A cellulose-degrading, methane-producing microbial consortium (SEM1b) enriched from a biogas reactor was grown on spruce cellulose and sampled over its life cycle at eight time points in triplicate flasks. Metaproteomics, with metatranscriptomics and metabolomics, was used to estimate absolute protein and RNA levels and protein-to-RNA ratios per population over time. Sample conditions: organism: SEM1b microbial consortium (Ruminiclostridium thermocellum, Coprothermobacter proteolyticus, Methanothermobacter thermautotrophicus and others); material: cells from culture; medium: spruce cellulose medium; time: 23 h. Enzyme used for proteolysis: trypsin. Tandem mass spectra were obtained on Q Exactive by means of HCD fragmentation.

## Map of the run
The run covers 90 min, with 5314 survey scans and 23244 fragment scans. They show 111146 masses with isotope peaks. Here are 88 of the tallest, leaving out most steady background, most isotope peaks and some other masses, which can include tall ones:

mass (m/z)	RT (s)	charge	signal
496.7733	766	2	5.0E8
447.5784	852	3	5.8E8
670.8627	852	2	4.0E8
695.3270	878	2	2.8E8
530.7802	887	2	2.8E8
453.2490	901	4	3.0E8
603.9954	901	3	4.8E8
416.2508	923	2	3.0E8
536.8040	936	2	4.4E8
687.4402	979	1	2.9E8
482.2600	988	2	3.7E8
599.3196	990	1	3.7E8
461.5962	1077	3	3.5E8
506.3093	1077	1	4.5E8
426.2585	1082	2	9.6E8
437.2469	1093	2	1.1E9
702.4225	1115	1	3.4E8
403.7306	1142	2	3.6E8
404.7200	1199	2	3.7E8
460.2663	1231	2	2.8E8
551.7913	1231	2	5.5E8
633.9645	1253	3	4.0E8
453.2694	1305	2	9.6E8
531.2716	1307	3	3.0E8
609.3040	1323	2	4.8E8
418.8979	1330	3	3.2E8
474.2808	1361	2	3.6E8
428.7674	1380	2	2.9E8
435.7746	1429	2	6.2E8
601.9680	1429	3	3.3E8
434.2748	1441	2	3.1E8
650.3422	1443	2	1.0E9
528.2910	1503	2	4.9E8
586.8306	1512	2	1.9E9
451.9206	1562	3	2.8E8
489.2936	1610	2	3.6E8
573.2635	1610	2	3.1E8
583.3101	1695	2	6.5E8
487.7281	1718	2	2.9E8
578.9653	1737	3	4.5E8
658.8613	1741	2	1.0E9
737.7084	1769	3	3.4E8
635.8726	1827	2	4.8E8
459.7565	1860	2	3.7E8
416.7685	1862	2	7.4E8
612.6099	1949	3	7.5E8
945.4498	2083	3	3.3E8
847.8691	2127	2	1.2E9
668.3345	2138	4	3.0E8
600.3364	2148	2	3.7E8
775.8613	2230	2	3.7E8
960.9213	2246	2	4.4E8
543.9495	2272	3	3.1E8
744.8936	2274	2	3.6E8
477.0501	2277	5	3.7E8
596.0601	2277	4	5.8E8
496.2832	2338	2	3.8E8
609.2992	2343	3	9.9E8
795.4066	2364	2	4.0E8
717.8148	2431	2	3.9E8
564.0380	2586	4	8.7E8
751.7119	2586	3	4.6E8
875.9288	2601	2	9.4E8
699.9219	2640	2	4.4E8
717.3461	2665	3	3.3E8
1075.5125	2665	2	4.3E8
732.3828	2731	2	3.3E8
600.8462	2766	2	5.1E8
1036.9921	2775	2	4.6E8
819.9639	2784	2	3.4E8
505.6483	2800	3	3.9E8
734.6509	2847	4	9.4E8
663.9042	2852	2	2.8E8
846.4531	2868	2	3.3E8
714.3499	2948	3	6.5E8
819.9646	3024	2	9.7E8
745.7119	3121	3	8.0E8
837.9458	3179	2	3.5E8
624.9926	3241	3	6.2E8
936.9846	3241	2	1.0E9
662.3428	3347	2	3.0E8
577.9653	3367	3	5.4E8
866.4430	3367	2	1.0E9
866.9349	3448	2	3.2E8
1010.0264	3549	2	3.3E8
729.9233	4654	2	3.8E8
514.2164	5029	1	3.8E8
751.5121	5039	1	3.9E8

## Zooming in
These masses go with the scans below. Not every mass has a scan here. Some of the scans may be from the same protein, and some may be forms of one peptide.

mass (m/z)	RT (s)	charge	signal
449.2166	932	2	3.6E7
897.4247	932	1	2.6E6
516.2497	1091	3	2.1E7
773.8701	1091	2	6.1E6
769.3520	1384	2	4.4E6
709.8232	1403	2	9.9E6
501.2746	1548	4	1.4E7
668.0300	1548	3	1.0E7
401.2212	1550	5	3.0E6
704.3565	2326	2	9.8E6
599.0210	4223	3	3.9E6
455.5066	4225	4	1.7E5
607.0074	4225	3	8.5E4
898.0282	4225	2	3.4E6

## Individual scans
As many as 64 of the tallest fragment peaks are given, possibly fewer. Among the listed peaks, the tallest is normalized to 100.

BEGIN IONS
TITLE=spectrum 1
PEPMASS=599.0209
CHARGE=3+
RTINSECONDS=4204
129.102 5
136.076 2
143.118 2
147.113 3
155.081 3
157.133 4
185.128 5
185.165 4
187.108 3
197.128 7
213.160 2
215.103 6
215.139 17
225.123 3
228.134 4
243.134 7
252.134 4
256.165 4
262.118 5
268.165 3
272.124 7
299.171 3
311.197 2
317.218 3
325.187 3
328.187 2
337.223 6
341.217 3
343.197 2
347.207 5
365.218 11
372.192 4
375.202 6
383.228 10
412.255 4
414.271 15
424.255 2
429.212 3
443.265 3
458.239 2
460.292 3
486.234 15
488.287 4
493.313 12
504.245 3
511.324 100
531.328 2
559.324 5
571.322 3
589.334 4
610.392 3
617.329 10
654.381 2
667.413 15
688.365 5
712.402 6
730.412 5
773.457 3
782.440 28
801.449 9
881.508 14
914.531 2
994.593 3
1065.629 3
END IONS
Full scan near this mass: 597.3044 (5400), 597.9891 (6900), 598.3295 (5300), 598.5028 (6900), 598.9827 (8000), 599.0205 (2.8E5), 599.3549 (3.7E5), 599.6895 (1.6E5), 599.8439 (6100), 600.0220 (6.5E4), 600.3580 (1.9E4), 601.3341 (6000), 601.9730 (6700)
Candidate: ELFGGLIAIVDGVPPGIK
Confidence: 0.99
Source protein: Chorismate synthase (aroC, A3DDD8, Acetivibrio thermocellus)
Peak labels: y(1)-H2O = 129.10, y(1) = 147.11, PG internal = 155.08, IA-CO internal = 157.13, IA internal = 185.13, IV-CO internal = 185.17, VD-CO internal = 187.11, VP internal = 197.13, IV internal = 213.16, VD internal = 215.10, a(2) = 215.14, b(2)-H2O = 225.12, GGL internal = 228.13, b(2) = 243.13, PPG internal = 252.13, y(5)^2+ = 256.17, FGG internal = 262.12, PGI internal = 268.17, VDG internal = 272.12, y(3) = 317.22, IVD internal = 328.19, GGLI internal = 341.22, PPGI internal = 365.22, b(3)-H2O = 372.19, LFGG internal = 375.20, y(4) = 414.27, b(4)-H2O = 429.21, b(5)-H2O = 486.23, b(5) = 504.25, y(5) = 511.32, a(6) = 589.33, y(6) = 610.39, b(6) = 617.33, y(7) = 667.41, b(7)-H2O = 712.40, b(7) = 730.41, a(8) = 773.46, y(8) = 782.44, b(8) = 801.45, y(9) = 881.51, b(9) = 914.53, y(10) = 994.59, y(11) = 1065.63

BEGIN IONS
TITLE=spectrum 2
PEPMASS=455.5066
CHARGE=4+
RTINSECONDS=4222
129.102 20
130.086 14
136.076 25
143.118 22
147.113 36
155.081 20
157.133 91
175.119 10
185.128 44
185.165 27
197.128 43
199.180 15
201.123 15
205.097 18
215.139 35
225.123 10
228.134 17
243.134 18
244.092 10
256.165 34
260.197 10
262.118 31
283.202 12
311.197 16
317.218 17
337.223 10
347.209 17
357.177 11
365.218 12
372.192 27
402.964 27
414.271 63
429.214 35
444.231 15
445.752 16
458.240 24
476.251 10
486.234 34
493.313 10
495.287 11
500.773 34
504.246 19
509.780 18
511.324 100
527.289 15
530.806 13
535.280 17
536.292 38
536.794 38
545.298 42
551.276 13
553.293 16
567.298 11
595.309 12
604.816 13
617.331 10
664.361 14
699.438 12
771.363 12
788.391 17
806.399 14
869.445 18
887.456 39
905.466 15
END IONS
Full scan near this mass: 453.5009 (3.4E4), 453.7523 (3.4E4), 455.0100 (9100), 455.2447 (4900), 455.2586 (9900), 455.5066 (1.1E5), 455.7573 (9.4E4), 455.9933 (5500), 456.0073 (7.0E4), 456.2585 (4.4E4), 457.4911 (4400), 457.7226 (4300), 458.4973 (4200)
Compared with scan 1, this peptide measures about 23.96 Da heavier. Shared peaks include scan 1's b(2), b(5), b(6), y(1), y(3), y(4), y(5) and y(5)^2+. Shifted by that mass: scan 1's y(8) to 806.40, y(9) to 905.47.
Candidate: ELFGGLIAIVDGVPPGIK + an aluminium ion in place of three protons (+23.958 Da) (site open)
Confidence: 0.90
Source protein: Chorismate synthase (aroC, A3DDD8, Acetivibrio thermocellus)
Peak labels: y(1)-H2O = 129.10, y(1)-NH3 = 130.09, y(1) = 147.11, PG internal = 155.08, IA-CO internal = 157.13, IA internal = 185.13, VP internal = 197.13, FG internal = 205.10, a(2) = 215.14, b(2)-H2O = 225.12, GGL internal = 228.13, b(2) = 243.13, y(5)^2+ = 256.17, y(2) = 260.20, FGG internal = 262.12, y(3) = 317.22, PPGI internal = 365.22, b(3)-H2O = 372.19, y(4) = 414.27, b(4)-H2O = 429.21, y(9)-H2O^2+ = 444.23, a(5) = 476.25, b(5)-H2O = 486.23, y(10)-H2O^2+ = 500.77, b(5) = 504.25, y(10)^2+ = 509.78, y(5) = 511.32, y(11)-H2O^2+ = 536.29, y(11)-H2O^2+ isotope = 536.79, y(11)^2+ = 545.30, b(6) = 617.33, y(8)-H2O = 788.39, y(8) = 806.40, y(9)-H2O = 887.46, y(9) = 905.47

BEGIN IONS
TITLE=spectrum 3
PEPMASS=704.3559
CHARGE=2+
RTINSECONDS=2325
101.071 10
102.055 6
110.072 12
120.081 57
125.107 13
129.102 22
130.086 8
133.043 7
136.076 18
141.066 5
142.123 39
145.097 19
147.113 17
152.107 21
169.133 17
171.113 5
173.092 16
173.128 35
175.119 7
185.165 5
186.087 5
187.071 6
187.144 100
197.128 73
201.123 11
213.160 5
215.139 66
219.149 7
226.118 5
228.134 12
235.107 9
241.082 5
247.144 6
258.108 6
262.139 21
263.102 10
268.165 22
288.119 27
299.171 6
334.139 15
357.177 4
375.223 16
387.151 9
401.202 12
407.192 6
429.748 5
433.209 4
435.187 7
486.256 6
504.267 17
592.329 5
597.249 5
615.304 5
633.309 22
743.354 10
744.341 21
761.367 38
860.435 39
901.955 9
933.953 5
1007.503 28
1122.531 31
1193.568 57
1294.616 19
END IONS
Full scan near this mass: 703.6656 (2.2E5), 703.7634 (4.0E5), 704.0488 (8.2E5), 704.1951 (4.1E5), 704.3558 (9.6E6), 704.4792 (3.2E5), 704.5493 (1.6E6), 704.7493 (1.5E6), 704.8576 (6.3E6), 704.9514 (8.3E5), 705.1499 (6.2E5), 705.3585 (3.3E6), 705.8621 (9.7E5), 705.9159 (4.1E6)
Candidate: LTADFVQEELDK
Confidence: 0.99
Source protein: Chorismate synthase (aroC, A3DDD8, Acetivibrio thermocellus)
Peak labels: imm(Q) = 101.07, imm(E) = 102.06, imm(F) = 120.08, y(1)-H2O = 129.10, y(1)-NH3 = 130.09, TA-CO internal = 145.10, y(1) = 147.11, TA internal = 173.09, AD internal = 187.07, a(2) = 187.14, b(2)-H2O = 197.13, b(2) = 215.14, FV-CO internal = 219.15, VQ internal = 228.13, DF-CO internal = 235.11, FV internal = 247.14, QE internal = 258.11, y(2) = 262.14, DF internal = 263.10, b(3)-H2O = 268.17, TAD internal = 288.12, ADF internal = 334.14, VQE internal = 357.18, y(3) = 375.22, QEE internal = 387.15, b(4) = 401.20, ADFV internal = 433.21, TADF internal = 435.19, y(4)-H2O = 486.26, y(4) = 504.27, y(5)-H2O = 615.30, y(5) = 633.31, y(6)-H2O = 743.35, y(6)-NH3 = 744.34, y(6) = 761.37, y(7) = 860.44, y(8) = 1007.50, y(9) = 1122.53, y(10) = 1193.57, y(11) = 1294.62

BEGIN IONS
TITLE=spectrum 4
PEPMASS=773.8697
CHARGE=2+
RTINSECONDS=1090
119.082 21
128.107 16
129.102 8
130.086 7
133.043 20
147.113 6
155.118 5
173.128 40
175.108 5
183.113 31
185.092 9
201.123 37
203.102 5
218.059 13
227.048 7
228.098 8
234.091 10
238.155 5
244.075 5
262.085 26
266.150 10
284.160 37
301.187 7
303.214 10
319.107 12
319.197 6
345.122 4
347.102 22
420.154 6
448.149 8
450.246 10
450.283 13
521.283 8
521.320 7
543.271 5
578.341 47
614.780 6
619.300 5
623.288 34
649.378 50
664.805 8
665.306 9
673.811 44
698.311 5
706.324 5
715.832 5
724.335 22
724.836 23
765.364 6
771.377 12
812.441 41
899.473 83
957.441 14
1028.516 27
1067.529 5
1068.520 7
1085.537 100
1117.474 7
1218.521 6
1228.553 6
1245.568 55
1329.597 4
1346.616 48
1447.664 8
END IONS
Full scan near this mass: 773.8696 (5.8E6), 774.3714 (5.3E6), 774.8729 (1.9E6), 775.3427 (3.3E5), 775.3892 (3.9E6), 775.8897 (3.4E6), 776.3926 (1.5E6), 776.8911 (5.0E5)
Candidate: VTTC(cam)GESYAGAFRK
Confidence: 0.99
Source protein: Chorismate synthase (aroC, A3DDD8, Acetivibrio thermocellus)
Peak labels: y(1)-H2O = 129.10, y(1)-NH3 = 130.09, imm(C(cam)) = 133.04, y(1) = 147.11, a(2) = 173.13, TT-CO internal = 175.11, b(2)-H2O = 183.11, TT-H2O internal = 185.09, b(2) = 201.12, TT internal = 203.10, C(cam)G internal = 218.06, TC(cam)-CO internal = 234.09, TC(cam)-H2O internal = 244.08, TC(cam) internal = 262.09, b(3)-H2O = 284.16, y(2) = 303.21, TC(cam)G internal = 319.11, C(cam)GE internal = 347.10, TTC(cam)G internal = 420.15, TC(cam)GE internal = 448.15, y(3) = 450.28, y(4) = 521.32, y(10)^2+ = 543.27, y(5) = 578.34, y(11)-NH3^2+ = 614.78, y(11)^2+ = 623.29, y(6) = 649.38, y(12)-H2O^2+ = 664.81, y(12)-H2O^2+ isotope = 665.31, y(12)^2+ = 673.81, y(13)^2+ = 724.34, y(13)^2+ isotope = 724.84, y(7) = 812.44, y(8) = 899.47, y(9) = 1028.52, y(10)-H2O = 1067.53, y(10)-NH3 = 1068.52, y(10) = 1085.54, y(11) = 1245.57, y(12)-NH3 = 1329.60, y(12) = 1346.62, y(13) = 1447.66

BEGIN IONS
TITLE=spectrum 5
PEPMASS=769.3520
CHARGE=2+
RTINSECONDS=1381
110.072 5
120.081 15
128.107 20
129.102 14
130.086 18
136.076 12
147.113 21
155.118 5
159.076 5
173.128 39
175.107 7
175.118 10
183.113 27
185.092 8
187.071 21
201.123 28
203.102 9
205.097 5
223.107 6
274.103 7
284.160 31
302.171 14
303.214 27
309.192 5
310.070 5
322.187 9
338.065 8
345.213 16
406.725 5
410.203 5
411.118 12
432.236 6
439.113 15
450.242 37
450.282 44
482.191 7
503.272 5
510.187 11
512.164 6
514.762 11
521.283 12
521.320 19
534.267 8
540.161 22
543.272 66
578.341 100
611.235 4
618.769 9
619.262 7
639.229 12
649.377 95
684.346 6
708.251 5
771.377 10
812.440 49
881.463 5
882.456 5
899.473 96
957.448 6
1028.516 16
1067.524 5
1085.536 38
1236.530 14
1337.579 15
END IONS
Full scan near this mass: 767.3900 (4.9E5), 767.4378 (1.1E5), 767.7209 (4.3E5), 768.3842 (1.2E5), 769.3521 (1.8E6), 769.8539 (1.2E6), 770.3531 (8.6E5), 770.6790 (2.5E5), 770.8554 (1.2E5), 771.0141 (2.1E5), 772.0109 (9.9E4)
Against scan 4, this peptide measures about 9.04 Da lighter. Shared peaks include that scan's y(4), y(5), y(6), y(7), y(8), y(9), y(10) and y(10)^2+. Shifted by that mass, divided by the ion's charge: that scan's y(11) to 1236.53, y(11)^2+ to 618.77, y(12) to 1337.58.
Candidate: VTTC(triox)GESYAGAFRK
Confidence: 0.90
Source protein: Chorismate synthase (aroC, A3DDD8, Acetivibrio thermocellus)
Peak labels: imm(F) = 120.08, y(1)-H2O = 129.10, y(1)-NH3 = 130.09, imm(Y) = 136.08, y(1) = 147.11, GE-CO internal = 159.08, a(2) = 173.13, TT-CO internal = 175.11, b(2)-H2O = 183.11, TT-H2O internal = 185.09, GE internal = 187.07, b(2) = 201.12, TT internal = 203.10, GES internal = 274.10, b(3)-H2O = 284.16, b(3) = 302.17, y(2) = 303.21, TC(triox)G internal = 310.07, C(triox)GE internal = 338.07, y(7)^2+ = 406.73, TTC(triox)G internal = 411.12, GAFR internal = 432.24, TC(triox)GE internal = 439.11, y(8)^2+ = 450.24, y(3) = 450.28, a(5) = 482.19, b(5) = 510.19, y(9)^2+ = 514.76, y(4) = 521.32, y(10)-H2O^2+ = 534.27, y(10)^2+ = 543.27, y(5) = 578.34, a(6) = 611.24, y(11)^2+ = 618.77, b(6) = 639.23, y(6) = 649.38, b(7)-H2O = 708.25, y(7) = 812.44, y(8)-H2O = 881.46, y(8) = 899.47, y(9) = 1028.52, y(10)-H2O = 1067.52, y(10) = 1085.54, y(11) = 1236.53, y(12) = 1337.58

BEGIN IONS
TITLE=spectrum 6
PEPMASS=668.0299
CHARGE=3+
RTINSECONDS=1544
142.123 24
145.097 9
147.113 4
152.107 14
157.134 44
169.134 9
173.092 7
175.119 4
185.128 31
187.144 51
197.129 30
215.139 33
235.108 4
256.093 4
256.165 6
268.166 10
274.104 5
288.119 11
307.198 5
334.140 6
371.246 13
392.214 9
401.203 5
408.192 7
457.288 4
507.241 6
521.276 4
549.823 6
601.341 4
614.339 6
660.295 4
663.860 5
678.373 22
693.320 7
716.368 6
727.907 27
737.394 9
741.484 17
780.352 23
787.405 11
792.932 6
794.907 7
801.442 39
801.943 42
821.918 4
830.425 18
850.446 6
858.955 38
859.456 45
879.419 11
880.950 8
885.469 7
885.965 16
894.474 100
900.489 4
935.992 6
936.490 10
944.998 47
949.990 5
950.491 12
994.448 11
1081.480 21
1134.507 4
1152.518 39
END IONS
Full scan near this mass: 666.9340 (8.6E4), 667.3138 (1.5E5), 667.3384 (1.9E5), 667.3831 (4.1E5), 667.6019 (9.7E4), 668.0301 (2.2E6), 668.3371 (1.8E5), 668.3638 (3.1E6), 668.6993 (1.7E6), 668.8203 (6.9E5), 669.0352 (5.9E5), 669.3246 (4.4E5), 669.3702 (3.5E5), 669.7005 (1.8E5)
Against scan 3, this peptide measures about 594.37 Da heavier. Recurring here: that scan's b(2), b(4) and y(1).
Candidate: LTADFVQEELDKRRPGK
Confidence: 0.99
Source protein: Chorismate synthase (aroC, A3DDD8, Acetivibrio thermocellus)
Peak labels: TA-CO internal = 145.10, y(1) = 147.11, TA internal = 173.09, a(2) = 187.14, b(2)-H2O = 197.13, b(2) = 215.14, b(3)-H2O = 268.17, TAD internal = 288.12, y(5)^2+ = 307.20, ADF internal = 334.14, y(6)^2+ = 371.25, b(4) = 401.20, y(4) = 457.29, y(9)^2+ = 549.82, y(10)^2+ = 614.34, y(11)^2+ = 678.37, y(12)^2+ = 727.91, y(6) = 741.48, y(13)-NH3^2+ = 792.93, y(13)^2+ = 801.44, y(13)^2+ isotope = 801.94, y(14)-NH3^2+ = 850.45, y(14)^2+ = 858.96, y(14)^2+ isotope = 859.46, y(15)-H2O^2+ = 885.47, y(15)-NH3^2+ = 885.97, y(15)^2+ = 894.47, y(16)-H2O^2+ = 935.99, y(16)-NH3^2+ = 936.49, y(16)^2+ = 945.00
Apparently also in the isolation window: FGGSSLADANQIR/2 at m/z 668.34, with y(1) = 175.12, y(5) = 601.34, y(6) = 716.37, y(7) = 787.41, y(8) = 900.49

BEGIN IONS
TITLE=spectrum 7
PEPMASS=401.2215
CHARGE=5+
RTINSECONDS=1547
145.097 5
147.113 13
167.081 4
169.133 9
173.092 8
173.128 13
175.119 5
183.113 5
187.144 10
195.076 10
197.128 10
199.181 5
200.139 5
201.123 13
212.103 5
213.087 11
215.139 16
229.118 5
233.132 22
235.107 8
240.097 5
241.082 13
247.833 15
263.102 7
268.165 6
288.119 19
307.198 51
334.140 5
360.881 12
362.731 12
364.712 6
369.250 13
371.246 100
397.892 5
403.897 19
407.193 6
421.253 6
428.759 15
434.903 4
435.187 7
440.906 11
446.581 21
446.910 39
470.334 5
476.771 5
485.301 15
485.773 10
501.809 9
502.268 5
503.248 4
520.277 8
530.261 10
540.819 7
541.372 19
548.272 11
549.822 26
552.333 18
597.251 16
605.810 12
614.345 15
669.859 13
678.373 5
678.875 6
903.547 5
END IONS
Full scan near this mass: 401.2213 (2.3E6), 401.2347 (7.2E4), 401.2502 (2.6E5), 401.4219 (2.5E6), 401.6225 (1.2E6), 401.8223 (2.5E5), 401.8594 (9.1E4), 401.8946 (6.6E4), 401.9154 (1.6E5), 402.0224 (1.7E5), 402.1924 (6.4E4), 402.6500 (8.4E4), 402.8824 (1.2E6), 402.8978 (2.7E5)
The same neutral mass as scan 6, at another charge and at about the same time. Recurring here: scan 6's b(2), y(1), y(5)^2+, y(6)^2+, y(9)^2+, y(10)^2+ and y(11)^2+.
Candidate: LTADFVQEELDKRRPGK
Confidence: 0.99
Source protein: Chorismate synthase (aroC, A3DDD8, Acetivibrio thermocellus)
Peak labels: TA-CO internal = 145.10, y(1) = 147.11, TA internal = 173.09, a(2) = 187.14, b(2)-H2O = 197.13, LD-CO internal = 201.12, b(2) = 215.14, LD internal = 229.12, DF-CO internal = 235.11, y(6)^3+ = 247.83, DF internal = 263.10, b(3)-H2O = 268.17, TAD internal = 288.12, y(5)^2+ = 307.20, ADF internal = 334.14, y(6)-NH3^2+ = 362.73, y(6)^2+ = 371.25, y(7)^2+ = 428.76, TADF internal = 435.19, y(8)^2+ = 485.30, a(5) = 520.28, b(5)-H2O = 530.26, y(9)-H2O^2+ = 540.82, b(5) = 548.27, y(9)^2+ = 549.82, y(10)^2+ = 614.35, y(11)-NH3^2+ = 669.86, y(11)^2+ = 678.37, y(11)^2+ isotope = 678.88

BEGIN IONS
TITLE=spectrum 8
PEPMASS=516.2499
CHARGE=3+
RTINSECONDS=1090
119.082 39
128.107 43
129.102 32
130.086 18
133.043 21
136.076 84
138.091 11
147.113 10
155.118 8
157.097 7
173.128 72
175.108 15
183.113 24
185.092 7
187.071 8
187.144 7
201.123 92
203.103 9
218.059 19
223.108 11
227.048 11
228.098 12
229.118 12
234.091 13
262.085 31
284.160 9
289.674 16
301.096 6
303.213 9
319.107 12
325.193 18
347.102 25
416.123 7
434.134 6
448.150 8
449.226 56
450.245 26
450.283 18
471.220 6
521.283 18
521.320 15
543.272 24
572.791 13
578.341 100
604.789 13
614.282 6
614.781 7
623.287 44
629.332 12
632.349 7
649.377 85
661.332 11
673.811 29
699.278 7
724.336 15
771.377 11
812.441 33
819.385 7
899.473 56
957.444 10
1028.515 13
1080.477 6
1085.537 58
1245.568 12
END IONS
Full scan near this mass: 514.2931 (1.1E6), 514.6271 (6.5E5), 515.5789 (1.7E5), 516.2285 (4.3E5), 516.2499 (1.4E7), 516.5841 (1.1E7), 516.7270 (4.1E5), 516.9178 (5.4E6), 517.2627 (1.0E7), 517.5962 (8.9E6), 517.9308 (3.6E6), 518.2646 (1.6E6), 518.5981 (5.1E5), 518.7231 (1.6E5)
The same neutral mass as scan 4, at another charge and at about the same time. Recurring here: scan 4's y(8), y(9), y(10), y(10)^2+, y(11), y(11)^2+, y(12)^2+ and y(13)^2+.
Candidate: VTTC(cam)GESYAGAFRK
Confidence: 0.99
Source protein: Chorismate synthase (aroC, A3DDD8, Acetivibrio thermocellus)
Peak labels: y(1)-H2O = 129.10, y(1)-NH3 = 130.09, imm(C(cam)) = 133.04, imm(Y) = 136.08, y(1) = 147.11, a(2) = 173.13, TT-CO internal = 175.11, b(2)-H2O = 183.11, TT-H2O internal = 185.09, GE internal = 187.07, b(2) = 201.12, TT internal = 203.10, C(cam)G internal = 218.06, TC(cam)-CO internal = 234.09, TC(cam) internal = 262.09, b(3)-H2O = 284.16, y(5)^2+ = 289.67, TC(cam)G-H2O internal = 301.10, y(2) = 303.21, TC(cam)G internal = 319.11, y(6)^2+ = 325.19, C(cam)GE internal = 347.10, C(cam)GES internal = 434.13, TC(cam)GE internal = 448.15, y(8)^2+ = 450.25, y(3) = 450.28, y(4) = 521.32, y(10)^2+ = 543.27, y(5) = 578.34, y(11)-H2O^2+ = 614.28, y(11)-H2O^2+ isotope = 614.78, y(11)^2+ = 623.29, y(6)-NH3 = 632.35, y(6) = 649.38, y(12)^2+ = 673.81, y(13)^2+ = 724.34, y(7) = 812.44, y(8) = 899.47, y(9) = 1028.52, y(10) = 1085.54, y(11) = 1245.57

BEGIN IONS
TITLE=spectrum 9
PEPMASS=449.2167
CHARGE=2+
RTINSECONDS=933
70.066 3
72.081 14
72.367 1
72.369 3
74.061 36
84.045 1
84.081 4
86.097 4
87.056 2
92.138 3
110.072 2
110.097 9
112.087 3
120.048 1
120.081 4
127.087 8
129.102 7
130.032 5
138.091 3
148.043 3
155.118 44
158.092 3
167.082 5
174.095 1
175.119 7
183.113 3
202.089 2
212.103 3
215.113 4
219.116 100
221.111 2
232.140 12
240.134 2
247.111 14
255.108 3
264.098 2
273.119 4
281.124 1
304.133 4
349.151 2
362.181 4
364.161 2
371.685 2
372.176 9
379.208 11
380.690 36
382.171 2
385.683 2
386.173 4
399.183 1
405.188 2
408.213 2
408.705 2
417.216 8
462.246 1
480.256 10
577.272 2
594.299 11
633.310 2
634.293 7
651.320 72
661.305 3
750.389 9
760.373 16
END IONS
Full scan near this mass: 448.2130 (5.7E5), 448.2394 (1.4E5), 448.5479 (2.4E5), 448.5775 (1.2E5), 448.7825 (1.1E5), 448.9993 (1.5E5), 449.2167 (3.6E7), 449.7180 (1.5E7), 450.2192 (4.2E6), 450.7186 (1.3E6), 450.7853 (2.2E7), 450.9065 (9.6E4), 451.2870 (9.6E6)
Candidate: M(ox)VGNTFGR
Confidence: 0.99
Source protein: Chorismate synthase (aroC, A3DDD8, Acetivibrio thermocellus)
Peak labels: imm(V) = 72.08, imm(T) = 74.06, imm(N) = 87.06, imm(R-NH3) = 112.09, a(1) = 120.05, imm(F) = 120.08, y(1)-NH3 = 158.09, y(1) = 175.12, b(2)-CH4SO = 183.11, y(2)-NH3 = 215.11, a(2) = 219.12, y(2) = 232.14, b(3)-CH4SO = 240.13, b(2) = 247.11, GNT-H2O internal = 255.11, GNT internal = 273.12, b(3) = 304.13, y(3)-NH3 = 362.18, y(3) = 379.21, parent-CH4SO^2+ = 417.22, y(4)-H2O = 462.25, y(4) = 480.26, y(5)-NH3 = 577.27, y(5) = 594.30, y(6)-H2O = 633.31, y(6)-NH3 = 634.29, y(6) = 651.32, y(7) = 750.39

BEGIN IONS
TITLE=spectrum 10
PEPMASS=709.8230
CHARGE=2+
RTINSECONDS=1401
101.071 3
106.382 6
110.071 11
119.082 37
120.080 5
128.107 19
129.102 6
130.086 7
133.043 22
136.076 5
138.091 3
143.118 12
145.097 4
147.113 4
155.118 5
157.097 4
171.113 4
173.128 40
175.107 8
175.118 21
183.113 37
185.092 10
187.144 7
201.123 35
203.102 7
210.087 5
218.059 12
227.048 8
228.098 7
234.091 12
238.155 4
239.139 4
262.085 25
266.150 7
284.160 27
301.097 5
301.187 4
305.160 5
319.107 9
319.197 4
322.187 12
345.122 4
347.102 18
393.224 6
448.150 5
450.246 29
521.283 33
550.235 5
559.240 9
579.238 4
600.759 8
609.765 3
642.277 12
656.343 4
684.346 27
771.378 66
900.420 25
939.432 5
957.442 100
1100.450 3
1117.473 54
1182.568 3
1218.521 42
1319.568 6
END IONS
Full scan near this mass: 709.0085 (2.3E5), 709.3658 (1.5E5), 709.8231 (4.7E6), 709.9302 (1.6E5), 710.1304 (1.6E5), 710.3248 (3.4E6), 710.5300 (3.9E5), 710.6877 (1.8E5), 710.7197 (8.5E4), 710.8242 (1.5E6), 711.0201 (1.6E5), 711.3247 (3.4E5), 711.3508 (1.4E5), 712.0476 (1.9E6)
Against scan 4, this peptide measures about 128.09 Da lighter. Recurring here: that scan's b(2). Moved by the same mass: that scan's y(2) to 175.12 (y(1) here), y(3) to 322.19 (y(2) here), y(4) to 393.22 (y(3) here), y(5) to 450.25 (y(4) here), y(6) to 521.28 (y(5) here).
Candidate: VTTC(cam)GESYAGAFR
Confidence: 0.99
Source protein: Chorismate synthase (aroC, A3DDD8, Acetivibrio thermocellus)
Peak labels: imm(F) = 120.08, imm(C(cam)) = 133.04, imm(Y) = 136.08, a(2) = 173.13, TT-CO internal = 175.11, y(1) = 175.12, b(2)-H2O = 183.11, TT-H2O internal = 185.09, b(2) = 201.12, TT internal = 203.10, C(cam)G internal = 218.06, TC(cam)-CO internal = 234.09, TC(cam) internal = 262.09, b(3)-H2O = 284.16, TC(cam)G-H2O internal = 301.10, y(2)-NH3 = 305.16, TC(cam)G internal = 319.11, y(2) = 322.19, C(cam)GE internal = 347.10, y(3) = 393.22, TC(cam)GE internal = 448.15, y(4) = 450.25, y(5) = 521.28, y(10)-H2O^2+ = 550.24, y(10)^2+ = 559.24, y(11)-H2O^2+ = 600.76, y(11)^2+ = 609.77, y(6) = 684.35, y(7) = 771.38, y(8) = 900.42, y(9)-H2O = 939.43, y(9) = 957.44, y(10)-NH3 = 1100.45, y(10) = 1117.47, y(11) = 1218.52, y(12) = 1319.57

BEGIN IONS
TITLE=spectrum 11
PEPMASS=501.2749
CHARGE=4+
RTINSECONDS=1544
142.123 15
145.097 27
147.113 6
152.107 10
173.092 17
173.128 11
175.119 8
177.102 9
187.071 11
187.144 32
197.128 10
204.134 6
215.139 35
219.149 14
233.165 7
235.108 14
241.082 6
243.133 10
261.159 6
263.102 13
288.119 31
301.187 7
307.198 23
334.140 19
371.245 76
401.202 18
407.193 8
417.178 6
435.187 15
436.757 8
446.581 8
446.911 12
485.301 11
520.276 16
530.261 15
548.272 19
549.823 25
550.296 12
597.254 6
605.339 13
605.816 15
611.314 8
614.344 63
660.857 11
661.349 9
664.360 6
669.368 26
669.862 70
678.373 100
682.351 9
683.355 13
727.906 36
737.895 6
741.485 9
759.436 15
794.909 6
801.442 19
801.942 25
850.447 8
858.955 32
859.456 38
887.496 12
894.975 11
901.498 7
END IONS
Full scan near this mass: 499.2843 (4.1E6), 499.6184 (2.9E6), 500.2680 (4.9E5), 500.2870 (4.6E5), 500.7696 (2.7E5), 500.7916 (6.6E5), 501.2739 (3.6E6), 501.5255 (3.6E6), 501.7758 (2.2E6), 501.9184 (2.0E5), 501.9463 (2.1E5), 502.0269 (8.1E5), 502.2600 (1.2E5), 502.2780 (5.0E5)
The same neutral mass as scan 7, in a different charge state and at about the same time. Recurring here: scan 7's b(5), y(1), y(5)^2+, y(6)^2+, y(8)^2+, y(9)^2+, y(10)^2+ and y(11)^2+.
Candidate: LTADFVQEELDKRRPGK
Confidence: 0.99
Source protein: Chorismate synthase (aroC, A3DDD8, Acetivibrio thermocellus)
Peak labels: TA-CO internal = 145.10, y(1) = 147.11, TA internal = 173.09, AD internal = 187.07, a(2) = 187.14, b(2)-H2O = 197.13, y(2) = 204.13, b(2) = 215.14, DF-CO internal = 235.11, EL internal = 243.13, DF internal = 263.10, TAD internal = 288.12, y(3) = 301.19, y(5)^2+ = 307.20, ADF internal = 334.14, y(6)^2+ = 371.25, b(4) = 401.20, TADF internal = 435.19, y(8)^2+ = 485.30, a(5) = 520.28, b(5)-H2O = 530.26, b(5) = 548.27, y(9)^2+ = 549.82, y(10)-H2O^2+ = 605.34, y(10)^2+ = 614.34, y(11)-H2O^2+ = 669.37, y(11)-NH3^2+ = 669.86, y(11)^2+ = 678.37, y(12)^2+ = 727.91, y(6) = 741.49, y(13)^2+ = 801.44, y(13)^2+ isotope = 801.94, y(14)-NH3^2+ = 850.45, y(14)^2+ = 858.96, y(14)^2+ isotope = 859.46

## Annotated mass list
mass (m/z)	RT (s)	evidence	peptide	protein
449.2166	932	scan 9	M(ox)VGNTFGR	aroC
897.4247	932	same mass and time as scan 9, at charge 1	M(ox)VGNTFGR	aroC
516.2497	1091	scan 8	VTTC(cam)GESYAGAFRK	aroC
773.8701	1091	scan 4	VTTC(cam)GESYAGAFRK	aroC
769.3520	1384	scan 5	VTTC(triox)GESYAGAFRK	aroC
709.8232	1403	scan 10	VTTC(cam)GESYAGAFR	aroC
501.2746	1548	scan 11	LTADFVQEELDKRRPGK	aroC
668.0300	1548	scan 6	LTADFVQEELDKRRPGK	aroC
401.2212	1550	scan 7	LTADFVQEELDKRRPGK	aroC
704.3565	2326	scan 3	LTADFVQEELDK	aroC
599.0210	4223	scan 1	ELFGGLIAIVDGVPPGIK	aroC
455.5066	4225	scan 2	ELFGGLIAIVDGVPPGIK + an aluminium ion in place of three protons (+23.958 Da) (site open)	aroC
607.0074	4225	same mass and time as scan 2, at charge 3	ELFGGLIAIVDGVPPGIK plus an aluminium ion in place of three protons (+23.958 Da), site not determined	aroC
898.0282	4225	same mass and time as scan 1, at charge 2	ELFGGLIAIVDGVPPGIK	aroC

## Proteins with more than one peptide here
- Scans 1, 2, 3, 4, 5, 6, 7, 8, 9, 10 and 11: 6 peptides of Chorismate synthase (aroC, A3DDD8, Acetivibrio thermocellus). These scans cover residues 1-8, 12-25 and 32-66 of its 394 residues.